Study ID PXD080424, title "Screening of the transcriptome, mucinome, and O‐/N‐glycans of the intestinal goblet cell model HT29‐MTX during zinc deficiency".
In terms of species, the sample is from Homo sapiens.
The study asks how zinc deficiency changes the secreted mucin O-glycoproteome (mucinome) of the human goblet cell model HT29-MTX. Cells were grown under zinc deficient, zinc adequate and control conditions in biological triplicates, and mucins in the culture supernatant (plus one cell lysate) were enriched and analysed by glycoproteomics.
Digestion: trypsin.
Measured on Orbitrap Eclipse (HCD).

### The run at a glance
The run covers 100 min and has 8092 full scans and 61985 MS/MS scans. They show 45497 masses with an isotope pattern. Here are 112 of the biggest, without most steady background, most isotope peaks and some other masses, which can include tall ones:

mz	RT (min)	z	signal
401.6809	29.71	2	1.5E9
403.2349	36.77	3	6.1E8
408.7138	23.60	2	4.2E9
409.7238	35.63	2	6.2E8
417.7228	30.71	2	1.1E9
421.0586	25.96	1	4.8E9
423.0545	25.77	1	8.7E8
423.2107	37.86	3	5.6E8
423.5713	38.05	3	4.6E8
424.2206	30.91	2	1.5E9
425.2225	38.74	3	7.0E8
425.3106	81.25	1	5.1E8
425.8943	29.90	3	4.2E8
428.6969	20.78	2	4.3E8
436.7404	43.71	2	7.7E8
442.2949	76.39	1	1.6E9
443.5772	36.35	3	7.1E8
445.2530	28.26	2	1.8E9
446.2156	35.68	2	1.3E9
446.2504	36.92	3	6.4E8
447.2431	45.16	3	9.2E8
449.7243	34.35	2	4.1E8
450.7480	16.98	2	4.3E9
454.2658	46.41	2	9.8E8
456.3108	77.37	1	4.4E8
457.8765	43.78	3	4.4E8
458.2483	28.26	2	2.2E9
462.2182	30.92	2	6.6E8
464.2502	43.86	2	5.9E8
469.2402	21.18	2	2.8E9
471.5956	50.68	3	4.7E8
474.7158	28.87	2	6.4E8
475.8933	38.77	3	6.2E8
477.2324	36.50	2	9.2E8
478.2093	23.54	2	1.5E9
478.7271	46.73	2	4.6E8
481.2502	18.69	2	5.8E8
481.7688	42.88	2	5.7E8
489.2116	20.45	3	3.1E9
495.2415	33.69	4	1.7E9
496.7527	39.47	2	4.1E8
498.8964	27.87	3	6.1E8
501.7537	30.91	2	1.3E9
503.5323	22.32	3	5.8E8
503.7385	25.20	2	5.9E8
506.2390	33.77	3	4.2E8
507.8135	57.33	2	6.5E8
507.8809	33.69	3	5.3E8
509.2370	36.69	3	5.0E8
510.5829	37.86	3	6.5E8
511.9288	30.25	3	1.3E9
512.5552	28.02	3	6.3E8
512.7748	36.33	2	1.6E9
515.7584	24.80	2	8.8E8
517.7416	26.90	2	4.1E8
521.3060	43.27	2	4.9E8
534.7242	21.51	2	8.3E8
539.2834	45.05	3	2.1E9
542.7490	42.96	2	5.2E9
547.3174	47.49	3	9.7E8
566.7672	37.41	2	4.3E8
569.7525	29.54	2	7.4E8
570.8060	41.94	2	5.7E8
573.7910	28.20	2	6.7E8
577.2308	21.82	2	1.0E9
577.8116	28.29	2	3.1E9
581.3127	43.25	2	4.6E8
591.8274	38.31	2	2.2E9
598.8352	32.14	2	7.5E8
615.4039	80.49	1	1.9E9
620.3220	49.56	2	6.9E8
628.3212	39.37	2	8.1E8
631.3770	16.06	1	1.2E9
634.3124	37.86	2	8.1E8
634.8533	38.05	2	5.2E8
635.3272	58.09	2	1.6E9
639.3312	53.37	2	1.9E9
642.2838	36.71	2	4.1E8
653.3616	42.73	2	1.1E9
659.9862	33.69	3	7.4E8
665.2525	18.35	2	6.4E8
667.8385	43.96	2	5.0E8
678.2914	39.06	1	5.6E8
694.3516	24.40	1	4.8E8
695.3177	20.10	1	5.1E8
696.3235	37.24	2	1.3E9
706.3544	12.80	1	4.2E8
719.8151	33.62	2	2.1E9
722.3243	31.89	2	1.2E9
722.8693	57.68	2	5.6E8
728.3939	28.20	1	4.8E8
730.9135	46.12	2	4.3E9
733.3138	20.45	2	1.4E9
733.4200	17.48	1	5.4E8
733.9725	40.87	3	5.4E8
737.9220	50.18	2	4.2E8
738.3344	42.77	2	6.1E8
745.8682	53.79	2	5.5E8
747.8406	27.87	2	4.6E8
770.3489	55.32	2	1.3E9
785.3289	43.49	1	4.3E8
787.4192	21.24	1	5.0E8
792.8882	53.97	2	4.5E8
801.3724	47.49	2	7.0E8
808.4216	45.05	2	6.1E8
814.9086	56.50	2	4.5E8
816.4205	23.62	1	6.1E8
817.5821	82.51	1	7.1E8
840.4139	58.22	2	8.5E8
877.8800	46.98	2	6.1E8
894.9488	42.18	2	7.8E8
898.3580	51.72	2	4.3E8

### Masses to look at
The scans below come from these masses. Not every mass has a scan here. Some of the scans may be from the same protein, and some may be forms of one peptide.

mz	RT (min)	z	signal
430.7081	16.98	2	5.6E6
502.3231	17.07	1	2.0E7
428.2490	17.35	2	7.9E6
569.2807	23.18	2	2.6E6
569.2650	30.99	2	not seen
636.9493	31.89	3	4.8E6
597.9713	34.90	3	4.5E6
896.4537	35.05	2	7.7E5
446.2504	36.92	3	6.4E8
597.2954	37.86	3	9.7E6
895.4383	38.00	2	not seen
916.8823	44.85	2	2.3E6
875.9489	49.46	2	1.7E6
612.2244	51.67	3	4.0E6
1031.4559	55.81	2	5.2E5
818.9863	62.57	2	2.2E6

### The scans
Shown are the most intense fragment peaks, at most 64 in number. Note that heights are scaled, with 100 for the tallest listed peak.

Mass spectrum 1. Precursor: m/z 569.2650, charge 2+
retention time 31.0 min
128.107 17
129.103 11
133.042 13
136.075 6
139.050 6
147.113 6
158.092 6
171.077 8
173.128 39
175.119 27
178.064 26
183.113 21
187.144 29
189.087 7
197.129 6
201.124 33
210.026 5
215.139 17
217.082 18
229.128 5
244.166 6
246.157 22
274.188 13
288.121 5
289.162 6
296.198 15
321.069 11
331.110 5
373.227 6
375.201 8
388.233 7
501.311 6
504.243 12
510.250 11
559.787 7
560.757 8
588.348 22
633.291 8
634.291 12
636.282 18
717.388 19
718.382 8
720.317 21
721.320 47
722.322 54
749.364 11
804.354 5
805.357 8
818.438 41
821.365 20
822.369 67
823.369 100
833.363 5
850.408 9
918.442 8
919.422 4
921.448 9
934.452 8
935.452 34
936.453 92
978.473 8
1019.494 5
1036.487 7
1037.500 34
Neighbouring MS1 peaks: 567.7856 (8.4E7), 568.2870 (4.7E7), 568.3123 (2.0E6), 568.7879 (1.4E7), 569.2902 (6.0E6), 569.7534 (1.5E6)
Sequences that fit:
- TDATLSC(+57.02)DVR (confidence 90%)
Fragment ions: imm C(cam) at 133.042; y1-17 at 158.092; y1 at 175.119; a2 at 189.087; b2 at 217.082; y2 at 274.188; b3 at 288.121; precursor-17^2+ at 560.757; y5 at 636.282; y6 at 749.364; y7 at 850.408; y8 at 921.448; y9 at 1036.487
Probably co-isolated: VTLTSEEEAR, 2+, precursor 567.78. Ions: b2 at 201.124; y2 at 246.157; y3 at 375.201; y4 at 504.243; y6 at 720.317; y7 at 821.365; y8 at 934.452

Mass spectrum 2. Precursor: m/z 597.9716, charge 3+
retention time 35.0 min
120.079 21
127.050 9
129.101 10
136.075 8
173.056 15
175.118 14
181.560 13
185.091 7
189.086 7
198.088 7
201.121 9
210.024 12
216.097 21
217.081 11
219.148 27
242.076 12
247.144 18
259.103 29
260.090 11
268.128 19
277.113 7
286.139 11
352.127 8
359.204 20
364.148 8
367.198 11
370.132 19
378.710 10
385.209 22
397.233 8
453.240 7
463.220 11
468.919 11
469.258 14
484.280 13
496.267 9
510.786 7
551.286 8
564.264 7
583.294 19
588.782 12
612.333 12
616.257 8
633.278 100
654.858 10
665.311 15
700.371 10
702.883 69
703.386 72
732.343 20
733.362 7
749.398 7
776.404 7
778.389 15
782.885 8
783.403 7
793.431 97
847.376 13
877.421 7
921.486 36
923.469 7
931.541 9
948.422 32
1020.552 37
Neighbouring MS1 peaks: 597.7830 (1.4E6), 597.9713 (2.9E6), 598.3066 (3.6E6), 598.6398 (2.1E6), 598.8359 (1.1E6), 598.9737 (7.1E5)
Sequences that fit:
- GDSQPSTVVQPLSHPSR (confidence 99%)
Fragment ions: b2 at 173.056; y1 at 175.118; b3-18 at 242.076; b3 at 260.090; internal-PST-18 at 268.128; internal-PST at 286.139; y3 at 359.204; b4-18 at 370.132; internal-PSTV at 385.209; internal-PSTVV at 484.280; y4 at 496.267; y9^2+ at 510.786; y5 at 583.294; internal-PSTVVQ at 612.333; y13^2+ at 702.883; y13^2+ isotope at 703.386; y7-17 at 776.404; y7 at 793.431; y8 at 921.486; y9 at 1020.552

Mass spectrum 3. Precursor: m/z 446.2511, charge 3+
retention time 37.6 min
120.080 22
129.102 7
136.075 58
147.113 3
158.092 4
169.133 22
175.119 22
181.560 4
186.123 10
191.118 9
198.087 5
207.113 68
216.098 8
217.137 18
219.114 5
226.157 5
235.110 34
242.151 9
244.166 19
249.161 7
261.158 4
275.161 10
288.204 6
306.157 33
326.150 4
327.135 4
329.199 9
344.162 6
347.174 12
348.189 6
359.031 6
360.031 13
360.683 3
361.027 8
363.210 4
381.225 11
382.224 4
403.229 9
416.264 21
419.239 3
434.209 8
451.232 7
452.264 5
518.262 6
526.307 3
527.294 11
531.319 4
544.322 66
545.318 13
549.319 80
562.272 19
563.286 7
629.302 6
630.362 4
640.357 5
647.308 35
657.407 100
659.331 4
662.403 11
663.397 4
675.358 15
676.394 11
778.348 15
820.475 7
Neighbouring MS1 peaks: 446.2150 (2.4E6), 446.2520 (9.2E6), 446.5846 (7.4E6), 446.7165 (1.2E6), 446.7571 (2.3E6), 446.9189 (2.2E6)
Sequences that fit: no reliable match

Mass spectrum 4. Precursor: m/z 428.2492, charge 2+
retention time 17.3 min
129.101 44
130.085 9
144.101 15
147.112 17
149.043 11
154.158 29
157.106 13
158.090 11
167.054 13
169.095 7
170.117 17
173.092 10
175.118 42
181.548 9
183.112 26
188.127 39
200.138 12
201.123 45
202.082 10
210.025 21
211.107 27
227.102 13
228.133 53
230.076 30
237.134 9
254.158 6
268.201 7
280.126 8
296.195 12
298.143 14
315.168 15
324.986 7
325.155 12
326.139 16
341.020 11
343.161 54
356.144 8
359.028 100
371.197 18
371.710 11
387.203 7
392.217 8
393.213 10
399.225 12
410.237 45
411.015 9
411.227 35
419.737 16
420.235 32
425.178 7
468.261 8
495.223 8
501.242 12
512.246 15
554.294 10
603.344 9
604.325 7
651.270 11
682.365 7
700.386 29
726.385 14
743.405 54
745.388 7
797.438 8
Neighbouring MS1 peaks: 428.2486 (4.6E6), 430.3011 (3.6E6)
Sequences that fit: unidentified

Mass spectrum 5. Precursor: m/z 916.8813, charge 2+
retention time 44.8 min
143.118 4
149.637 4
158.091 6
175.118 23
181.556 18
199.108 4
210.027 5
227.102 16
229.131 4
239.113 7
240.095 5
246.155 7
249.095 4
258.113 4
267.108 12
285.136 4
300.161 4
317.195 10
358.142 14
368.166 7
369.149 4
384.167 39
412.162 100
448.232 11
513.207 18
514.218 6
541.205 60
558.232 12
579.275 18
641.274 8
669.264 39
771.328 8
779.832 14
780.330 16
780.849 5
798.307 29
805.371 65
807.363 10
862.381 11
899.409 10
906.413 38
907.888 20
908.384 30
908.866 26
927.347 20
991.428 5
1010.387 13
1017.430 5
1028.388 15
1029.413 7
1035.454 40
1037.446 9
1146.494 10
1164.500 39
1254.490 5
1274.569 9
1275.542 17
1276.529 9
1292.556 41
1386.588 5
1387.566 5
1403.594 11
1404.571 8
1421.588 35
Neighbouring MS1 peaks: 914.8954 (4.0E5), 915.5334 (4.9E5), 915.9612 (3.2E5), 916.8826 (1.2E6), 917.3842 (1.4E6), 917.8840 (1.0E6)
Sequences that fit:
- (-17.03)-QYHEQEETPEMMAAR (confidence 99%)
Fragment ions: y1-17 at 158.091; y1 at 175.118; internal-TP at 199.108; internal-PE at 227.102; y2-17 at 229.131; internal-HE-28 at 239.113; y2 at 246.155; internal-HE at 267.108; y3-17 at 300.161; y3 at 317.195; internal-PEM at 358.142; a3 at 384.167; b3 at 412.162; y4 at 448.232; a4 at 513.207; b4 at 541.205; internal-YHEQ at 558.232; y5 at 579.275; b5 at 669.264; y13-17^2+ at 771.328; y13^2+ at 779.832; y13^2+ isotope at 780.330; b6 at 798.307; y7 at 805.371; y8 at 906.413; precursor-18^2+ at 907.888; precursor-17^2+ at 908.384; b7 at 927.347; b8-18 at 1010.387; y9-18 at 1017.430; b8 at 1028.388; y9 at 1035.454; y10-18 at 1146.494; y10 at 1164.500; b10 at 1254.490; y11-18 at 1274.569; y11-17 at 1275.542; y11 at 1292.556; y12-18 at 1403.594; y12-17 at 1404.571; y12 at 1421.588

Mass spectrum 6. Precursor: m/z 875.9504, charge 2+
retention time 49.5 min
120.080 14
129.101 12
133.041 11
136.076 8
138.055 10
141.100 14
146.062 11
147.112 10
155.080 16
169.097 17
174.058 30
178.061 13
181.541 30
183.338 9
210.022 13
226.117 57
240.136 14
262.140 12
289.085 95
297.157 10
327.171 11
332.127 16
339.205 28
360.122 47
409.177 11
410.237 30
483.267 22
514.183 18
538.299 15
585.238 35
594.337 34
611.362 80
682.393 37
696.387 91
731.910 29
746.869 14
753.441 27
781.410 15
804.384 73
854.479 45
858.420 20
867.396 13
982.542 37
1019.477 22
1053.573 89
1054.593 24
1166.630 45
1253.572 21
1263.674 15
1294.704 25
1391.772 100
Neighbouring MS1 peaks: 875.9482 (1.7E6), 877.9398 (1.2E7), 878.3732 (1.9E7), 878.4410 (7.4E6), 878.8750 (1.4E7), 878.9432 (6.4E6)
Sequences that fit:
- (+42.01)-MDAPGALAQTAAPGPGRK (confidence 99%)
Fragment ions: y1-18 at 129.101; a1 at 146.062; y1 at 147.112; internal-PG at 155.080; internal-AP at 169.097; b1 at 174.058; internal-APG at 226.117; internal-AAP at 240.136; b2 at 289.085; internal-APGA at 297.157; a3 at 332.127; internal-PGAL at 339.205; b3 at 360.122; internal-PGALA at 410.237; y10-17^2+ at 483.267; internal-PGALAQ at 538.299; b6 at 585.238; y6-17 at 594.337; y6 at 611.362; y7 at 682.393; y15^2+ at 696.387; y16^2+ at 731.910; y8 at 753.441; y9 at 854.479; y10 at 982.542; y11 at 1053.573; y14 at 1294.704; y15 at 1391.772

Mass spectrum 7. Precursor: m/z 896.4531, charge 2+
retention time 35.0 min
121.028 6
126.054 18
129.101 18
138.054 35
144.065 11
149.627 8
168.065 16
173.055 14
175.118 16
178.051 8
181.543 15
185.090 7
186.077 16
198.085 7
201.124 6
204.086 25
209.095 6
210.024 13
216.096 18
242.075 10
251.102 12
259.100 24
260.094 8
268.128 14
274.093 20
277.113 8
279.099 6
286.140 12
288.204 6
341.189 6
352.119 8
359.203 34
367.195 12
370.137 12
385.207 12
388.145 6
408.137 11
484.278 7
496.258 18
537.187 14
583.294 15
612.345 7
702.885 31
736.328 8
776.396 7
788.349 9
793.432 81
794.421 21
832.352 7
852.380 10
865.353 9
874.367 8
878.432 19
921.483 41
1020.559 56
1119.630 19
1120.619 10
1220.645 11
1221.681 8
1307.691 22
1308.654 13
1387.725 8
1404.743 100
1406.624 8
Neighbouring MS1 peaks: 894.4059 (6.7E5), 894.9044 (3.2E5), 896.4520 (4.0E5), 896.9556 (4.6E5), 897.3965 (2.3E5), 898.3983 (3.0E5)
The same neutral mass as scan 2, in a different charge state and at about the same time. Recurring here: that scan's y1, y3, y4, y5, y7, y8, y9 and y13^2+.
Sequences that fit:
- GDSQPSTVVQPLSHPSR (confidence 99%)
Fragment ions: b2 at 173.055; y1 at 175.118; internal-PS at 185.090; internal-SQ-18 at 198.085; internal-TV at 201.124; internal-SQ at 216.096; b3-18 at 242.075; internal-PST-18 at 268.128; internal-PST at 286.140; y3-18 at 341.189; y3 at 359.203; b4-18 at 370.137; internal-PSTV at 385.207; b4 at 388.145; internal-PSTVV at 484.278; y4 at 496.258; y5 at 583.294; y13^2+ at 702.885; y7-17 at 776.396; y7 at 793.432; y8 at 921.483; y9 at 1020.559; y10 at 1119.630; y12 at 1307.691; y13-17 at 1387.725; y13 at 1404.743

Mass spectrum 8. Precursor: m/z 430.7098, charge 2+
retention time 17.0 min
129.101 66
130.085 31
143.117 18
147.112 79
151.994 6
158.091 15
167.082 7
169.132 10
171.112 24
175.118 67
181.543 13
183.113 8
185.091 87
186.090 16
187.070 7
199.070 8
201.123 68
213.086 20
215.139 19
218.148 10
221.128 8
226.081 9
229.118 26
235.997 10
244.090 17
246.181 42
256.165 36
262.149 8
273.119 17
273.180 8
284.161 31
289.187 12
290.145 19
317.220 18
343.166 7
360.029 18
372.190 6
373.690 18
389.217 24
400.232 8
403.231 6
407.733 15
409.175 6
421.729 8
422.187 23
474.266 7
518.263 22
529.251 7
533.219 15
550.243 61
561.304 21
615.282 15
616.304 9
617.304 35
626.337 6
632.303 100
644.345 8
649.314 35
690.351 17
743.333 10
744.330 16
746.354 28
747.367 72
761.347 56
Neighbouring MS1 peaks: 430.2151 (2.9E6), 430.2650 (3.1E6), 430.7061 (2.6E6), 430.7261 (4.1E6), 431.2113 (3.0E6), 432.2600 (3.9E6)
Sequences that fit:
- VENEVDR (confidence 99%)
Fragment ions: y1-17 at 158.091; y1 at 175.118; a2 at 201.123; b2 at 229.118; y2-17 at 273.119; y2 at 290.145; b3 at 343.166; y3-17 at 372.190; y3 at 389.217; y4 at 518.263; y5-17 at 615.282; y5 at 632.303; y6-18 at 743.333; y6-17 at 744.330; y6 at 761.347
Probably co-isolated: LGESANAAK, 2+, precursor 430.73. Ions: y1 at 147.112; b2 at 171.112; y3 at 289.187; y4 at 403.231; y5 at 474.266; y6 at 561.304; y8 at 747.367

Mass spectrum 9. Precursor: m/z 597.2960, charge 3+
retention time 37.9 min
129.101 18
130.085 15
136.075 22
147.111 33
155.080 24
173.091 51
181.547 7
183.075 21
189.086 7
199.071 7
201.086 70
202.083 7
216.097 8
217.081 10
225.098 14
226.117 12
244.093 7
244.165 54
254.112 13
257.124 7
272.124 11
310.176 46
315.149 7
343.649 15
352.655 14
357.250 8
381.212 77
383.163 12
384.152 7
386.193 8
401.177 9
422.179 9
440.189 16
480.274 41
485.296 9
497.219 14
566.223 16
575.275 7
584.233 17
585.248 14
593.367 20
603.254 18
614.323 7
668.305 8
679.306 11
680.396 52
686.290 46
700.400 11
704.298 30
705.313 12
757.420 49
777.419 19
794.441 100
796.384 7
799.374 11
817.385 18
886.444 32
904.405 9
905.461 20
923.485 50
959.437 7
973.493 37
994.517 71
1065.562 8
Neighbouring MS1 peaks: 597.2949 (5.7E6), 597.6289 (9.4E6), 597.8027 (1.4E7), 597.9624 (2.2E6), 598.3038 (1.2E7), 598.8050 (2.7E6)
Sequences that fit:
- HSQSYTLSEGSQQLPK (confidence 99%)
Fragment ions: y1-18 at 129.101; y1-17 at 130.085; imm Y at 136.075; y1 at 147.111; b2 at 225.098; y2 at 244.165; b6-18^2+ at 343.649; b6^2+ at 352.655; y3 at 357.250; internal-GSQQ at 401.177; b4-18 at 422.179; b4 at 440.189; b5-18 at 585.248; b5 at 603.254; b6-18 at 686.290; y6 at 700.400; b6 at 704.298; y7 at 757.420; b7-18 at 799.374; b7 at 817.385; b8 at 904.405; y9 at 973.493
Probably co-isolated: EAAENSLVAYK, 2+, precursor 597.80. Ions: b2 at 201.086; b3 at 272.124; y2 at 310.176; y3 at 381.212; y5 at 593.367; y6 at 680.396; y7 at 794.441; y8 at 923.485; y9 at 994.517; y10 at 1065.562

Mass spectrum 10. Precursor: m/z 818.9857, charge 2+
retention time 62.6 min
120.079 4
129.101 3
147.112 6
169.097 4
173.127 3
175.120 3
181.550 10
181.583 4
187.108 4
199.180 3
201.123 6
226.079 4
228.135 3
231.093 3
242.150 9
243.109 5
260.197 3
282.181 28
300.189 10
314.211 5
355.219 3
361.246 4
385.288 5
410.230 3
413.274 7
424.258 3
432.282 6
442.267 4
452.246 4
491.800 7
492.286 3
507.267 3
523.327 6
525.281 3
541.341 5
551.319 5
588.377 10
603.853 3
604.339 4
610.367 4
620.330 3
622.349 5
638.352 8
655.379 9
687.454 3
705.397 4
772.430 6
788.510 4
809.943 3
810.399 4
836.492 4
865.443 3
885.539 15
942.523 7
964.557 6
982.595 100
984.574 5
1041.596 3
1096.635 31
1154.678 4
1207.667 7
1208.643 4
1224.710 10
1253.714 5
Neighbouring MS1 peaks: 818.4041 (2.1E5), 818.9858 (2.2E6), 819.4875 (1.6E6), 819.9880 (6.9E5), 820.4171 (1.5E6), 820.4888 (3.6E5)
Sequences that fit:
- VSLLQNPPTVGVATLK (confidence 99%)
Fragment ions: y1-18 at 129.101; y1 at 147.112; b2-18 at 169.097; internal-SL-28 at 173.127; b2 at 187.108; internal-SL at 201.123; internal-GVA at 228.135; internal-LQ at 242.150; internal-QN at 243.109; y2 at 260.197; b3-18 at 282.181; b3 at 300.189; y3 at 361.246; b4 at 413.274; y4 at 432.282; internal-SLLQ at 442.267; y10^2+ at 491.800; b5-18 at 523.327; b5 at 541.341; internal-PPTVGV at 551.319; y6 at 588.377; y12-18^2+ at 603.853; y12-17^2+ at 604.339; b6-17 at 638.352; b6 at 655.379; y9 at 885.539; y10 at 982.595; y11 at 1096.635; y12-17 at 1207.667

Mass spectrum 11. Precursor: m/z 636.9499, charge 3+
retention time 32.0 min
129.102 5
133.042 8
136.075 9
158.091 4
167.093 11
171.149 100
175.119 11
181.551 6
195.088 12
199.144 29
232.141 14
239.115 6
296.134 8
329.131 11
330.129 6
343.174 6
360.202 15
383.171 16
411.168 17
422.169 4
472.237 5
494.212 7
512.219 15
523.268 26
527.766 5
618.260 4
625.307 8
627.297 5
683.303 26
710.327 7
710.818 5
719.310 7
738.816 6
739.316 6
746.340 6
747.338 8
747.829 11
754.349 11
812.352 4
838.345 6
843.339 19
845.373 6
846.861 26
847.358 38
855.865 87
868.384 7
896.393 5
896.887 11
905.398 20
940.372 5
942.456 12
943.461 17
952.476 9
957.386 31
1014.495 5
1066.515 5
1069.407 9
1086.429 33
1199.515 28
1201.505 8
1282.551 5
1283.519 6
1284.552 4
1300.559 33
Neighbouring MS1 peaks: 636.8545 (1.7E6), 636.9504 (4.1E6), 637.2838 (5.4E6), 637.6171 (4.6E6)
Sequences that fit:
- VVSEGHTLENC(+57.02)C(+57.02)YQGR (confidence 99%)
Fragment ions: imm Y at 136.075; y1-17 at 158.091; internal-GH-28 at 167.093; a2 at 171.149; y1 at 175.119; internal-GH at 195.088; b2 at 199.144; y2 at 232.141; internal-HT at 239.115; y3-17 at 343.174; y3 at 360.202; internal-SEGH at 411.168; y6^2+ at 422.169; b5 at 472.237; y4 at 523.268; y5 at 683.303; y11^2+ at 719.310; y12-18^2+ at 738.816; y12-17^2+ at 739.316; y12^2+ at 747.829; y13^2+ at 812.352; y6 at 843.339; y14-18^2+ at 846.861; y14-17^2+ at 847.358; y14^2+ at 855.865; y15-18^2+ at 896.393; y15-17^2+ at 896.887; y15^2+ at 905.398; b9 at 952.476; y7 at 957.386; b10 at 1066.515; y8-17 at 1069.407; y8 at 1086.429; y9 at 1199.515; y10-18 at 1282.551; y10-17 at 1283.519; y10 at 1300.559

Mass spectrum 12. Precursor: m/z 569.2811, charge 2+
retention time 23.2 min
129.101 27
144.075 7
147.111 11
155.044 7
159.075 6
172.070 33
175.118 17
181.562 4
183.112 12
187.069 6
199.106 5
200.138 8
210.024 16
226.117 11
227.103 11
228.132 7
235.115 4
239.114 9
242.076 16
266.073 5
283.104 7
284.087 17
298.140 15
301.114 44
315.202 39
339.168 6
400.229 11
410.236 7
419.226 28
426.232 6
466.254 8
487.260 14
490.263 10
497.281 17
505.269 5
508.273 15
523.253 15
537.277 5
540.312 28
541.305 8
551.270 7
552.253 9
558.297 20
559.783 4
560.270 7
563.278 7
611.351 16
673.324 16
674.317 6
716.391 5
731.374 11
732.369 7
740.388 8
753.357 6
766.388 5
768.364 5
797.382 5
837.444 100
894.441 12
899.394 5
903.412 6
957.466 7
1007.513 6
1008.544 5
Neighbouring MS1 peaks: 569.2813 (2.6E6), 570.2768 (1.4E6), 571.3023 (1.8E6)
Sequences that fit:
- NGEPEAPQPAK (confidence 99%)
Fragment ions: y1-18 at 129.101; a2 at 144.075; y1 at 147.111; b2-17 at 155.044; internal-GE-28 at 159.075; b2 at 172.070; internal-GE at 187.069; internal-EP-28 at 199.106; y2-18 at 200.138; internal-PQ at 226.117; internal-EP at 227.103; b3-18 at 283.104; b3-17 at 284.087; internal-PEA at 298.140; b3 at 301.114; y3 at 315.202; y8^2+ at 419.226; y4-17 at 426.232; internal-PEAPQ at 523.253; y5 at 540.312; precursor-18^2+ at 560.270; y6 at 611.351; y7 at 740.388; y8 at 837.444

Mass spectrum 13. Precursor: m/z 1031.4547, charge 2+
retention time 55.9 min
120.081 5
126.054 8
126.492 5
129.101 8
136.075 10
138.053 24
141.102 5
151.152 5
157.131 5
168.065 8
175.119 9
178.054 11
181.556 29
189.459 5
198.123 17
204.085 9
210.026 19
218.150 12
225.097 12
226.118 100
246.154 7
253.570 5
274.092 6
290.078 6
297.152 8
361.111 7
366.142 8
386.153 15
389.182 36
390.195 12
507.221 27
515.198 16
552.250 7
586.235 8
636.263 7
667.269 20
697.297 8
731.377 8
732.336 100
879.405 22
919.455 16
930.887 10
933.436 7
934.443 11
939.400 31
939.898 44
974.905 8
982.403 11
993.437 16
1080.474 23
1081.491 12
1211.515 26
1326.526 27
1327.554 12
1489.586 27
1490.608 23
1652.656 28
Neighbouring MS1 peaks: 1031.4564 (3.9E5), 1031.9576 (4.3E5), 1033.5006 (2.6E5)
Sequences that fit:
- IAPQYYDMSNFPQC(+57.02)EAK (confidence 99%)
Fragment ions: imm F at 120.081; y1-18 at 129.101; imm Y at 136.075; a2 at 157.131; y2 at 218.150; internal-PQY at 389.182; y4 at 507.221; internal-PQYYD at 667.269; y6 at 732.336; y7 at 879.405; y15-17^2+ at 930.887; y15^2+ at 939.400; y15^2+ isotope at 939.898; y16^2+ at 974.905; y8 at 993.437; y9 at 1080.474; y10 at 1211.515; y11 at 1326.526; y12 at 1489.586; y13 at 1652.656

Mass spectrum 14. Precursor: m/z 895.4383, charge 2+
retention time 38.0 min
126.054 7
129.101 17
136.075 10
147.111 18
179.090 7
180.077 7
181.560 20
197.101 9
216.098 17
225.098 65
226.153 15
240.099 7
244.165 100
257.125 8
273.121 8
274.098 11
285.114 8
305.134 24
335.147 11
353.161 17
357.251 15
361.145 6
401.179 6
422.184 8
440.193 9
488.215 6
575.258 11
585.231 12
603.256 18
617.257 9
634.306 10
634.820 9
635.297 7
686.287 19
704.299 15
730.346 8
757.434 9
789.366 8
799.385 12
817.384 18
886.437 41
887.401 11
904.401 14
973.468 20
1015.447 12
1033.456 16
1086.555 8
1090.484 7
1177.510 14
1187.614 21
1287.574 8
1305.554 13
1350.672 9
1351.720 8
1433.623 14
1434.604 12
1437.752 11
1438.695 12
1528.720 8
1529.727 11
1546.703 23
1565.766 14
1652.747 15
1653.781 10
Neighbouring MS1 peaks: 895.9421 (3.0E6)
The same neutral mass as scan 9, at another charge and at about the same time. Shared peaks include scan 9's b5, b6, b7, b8, y1, y2, y3 and y7.
Sequences that fit:
- HSQSYTLSEGSQQLPK (confidence 99%)
Fragment ions: y1-18 at 129.101; imm Y at 136.075; y1 at 147.111; a2 at 197.101; internal-SQ at 216.098; b2 at 225.098; y2-18 at 226.153; y2 at 244.165; internal-QQ at 257.125; internal-GSQ at 273.121; b3-18 at 335.147; b3 at 353.161; y3 at 357.251; internal-GSQQ at 401.179; b4-18 at 422.184; b4 at 440.193; a5 at 575.258; b5-18 at 585.231; b5 at 603.256; b6-18 at 686.287; b6 at 704.299; y7 at 757.434; b7-18 at 799.385; b7 at 817.384; precursor-18^2+ at 886.437; b8-17 at 887.401; b8 at 904.401; b9-18 at 1015.447; b9 at 1033.456; b10 at 1090.484; b11 at 1177.510; y11 at 1187.614; b12-18 at 1287.574; b12 at 1305.554; y12 at 1350.672; b13 at 1433.623; b14-18 at 1528.720; b14-18 isotope at 1529.727; b14 at 1546.703; y14 at 1565.766

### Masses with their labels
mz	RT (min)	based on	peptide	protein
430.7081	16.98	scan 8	VENEVDR	TSPAN3
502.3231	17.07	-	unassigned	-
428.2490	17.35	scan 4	unassigned	-
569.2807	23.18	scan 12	NGEPEAPQPAK	ANXA13
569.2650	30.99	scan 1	TDATLSC(+57.02)DVR	NECTIN2
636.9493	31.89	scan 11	VVSEGHTLENC(+57.02)C(+57.02)YQGR	ADAM15
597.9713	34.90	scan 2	GDSQPSTVVQPLSHPSR	ANXA13
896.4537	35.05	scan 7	GDSQPSTVVQPLSHPSR	ANXA13
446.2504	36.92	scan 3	unassigned	-
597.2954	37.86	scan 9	HSQSYTLSEGSQQLPK	ANXA13
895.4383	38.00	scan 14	HSQSYTLSEGSQQLPK	ANXA13
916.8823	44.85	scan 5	(-17.03)-QYHEQEETPEMMAAR	EPS8
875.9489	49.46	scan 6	(+42.01)-MDAPGALAQTAAPGPGRK	RHOF
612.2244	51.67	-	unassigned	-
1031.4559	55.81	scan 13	IAPQYYDMSNFPQC(+57.02)EAK	DHX15
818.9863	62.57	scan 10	VSLLQNPPTVGVATLK	VSIG2

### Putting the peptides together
- Scans 2, 7, 9, 12 and 14: 3 peptides of Isoform B of Annexin A13 (ANXA13, P27216-2). These scans cover residues 5-48 of its 357 residues.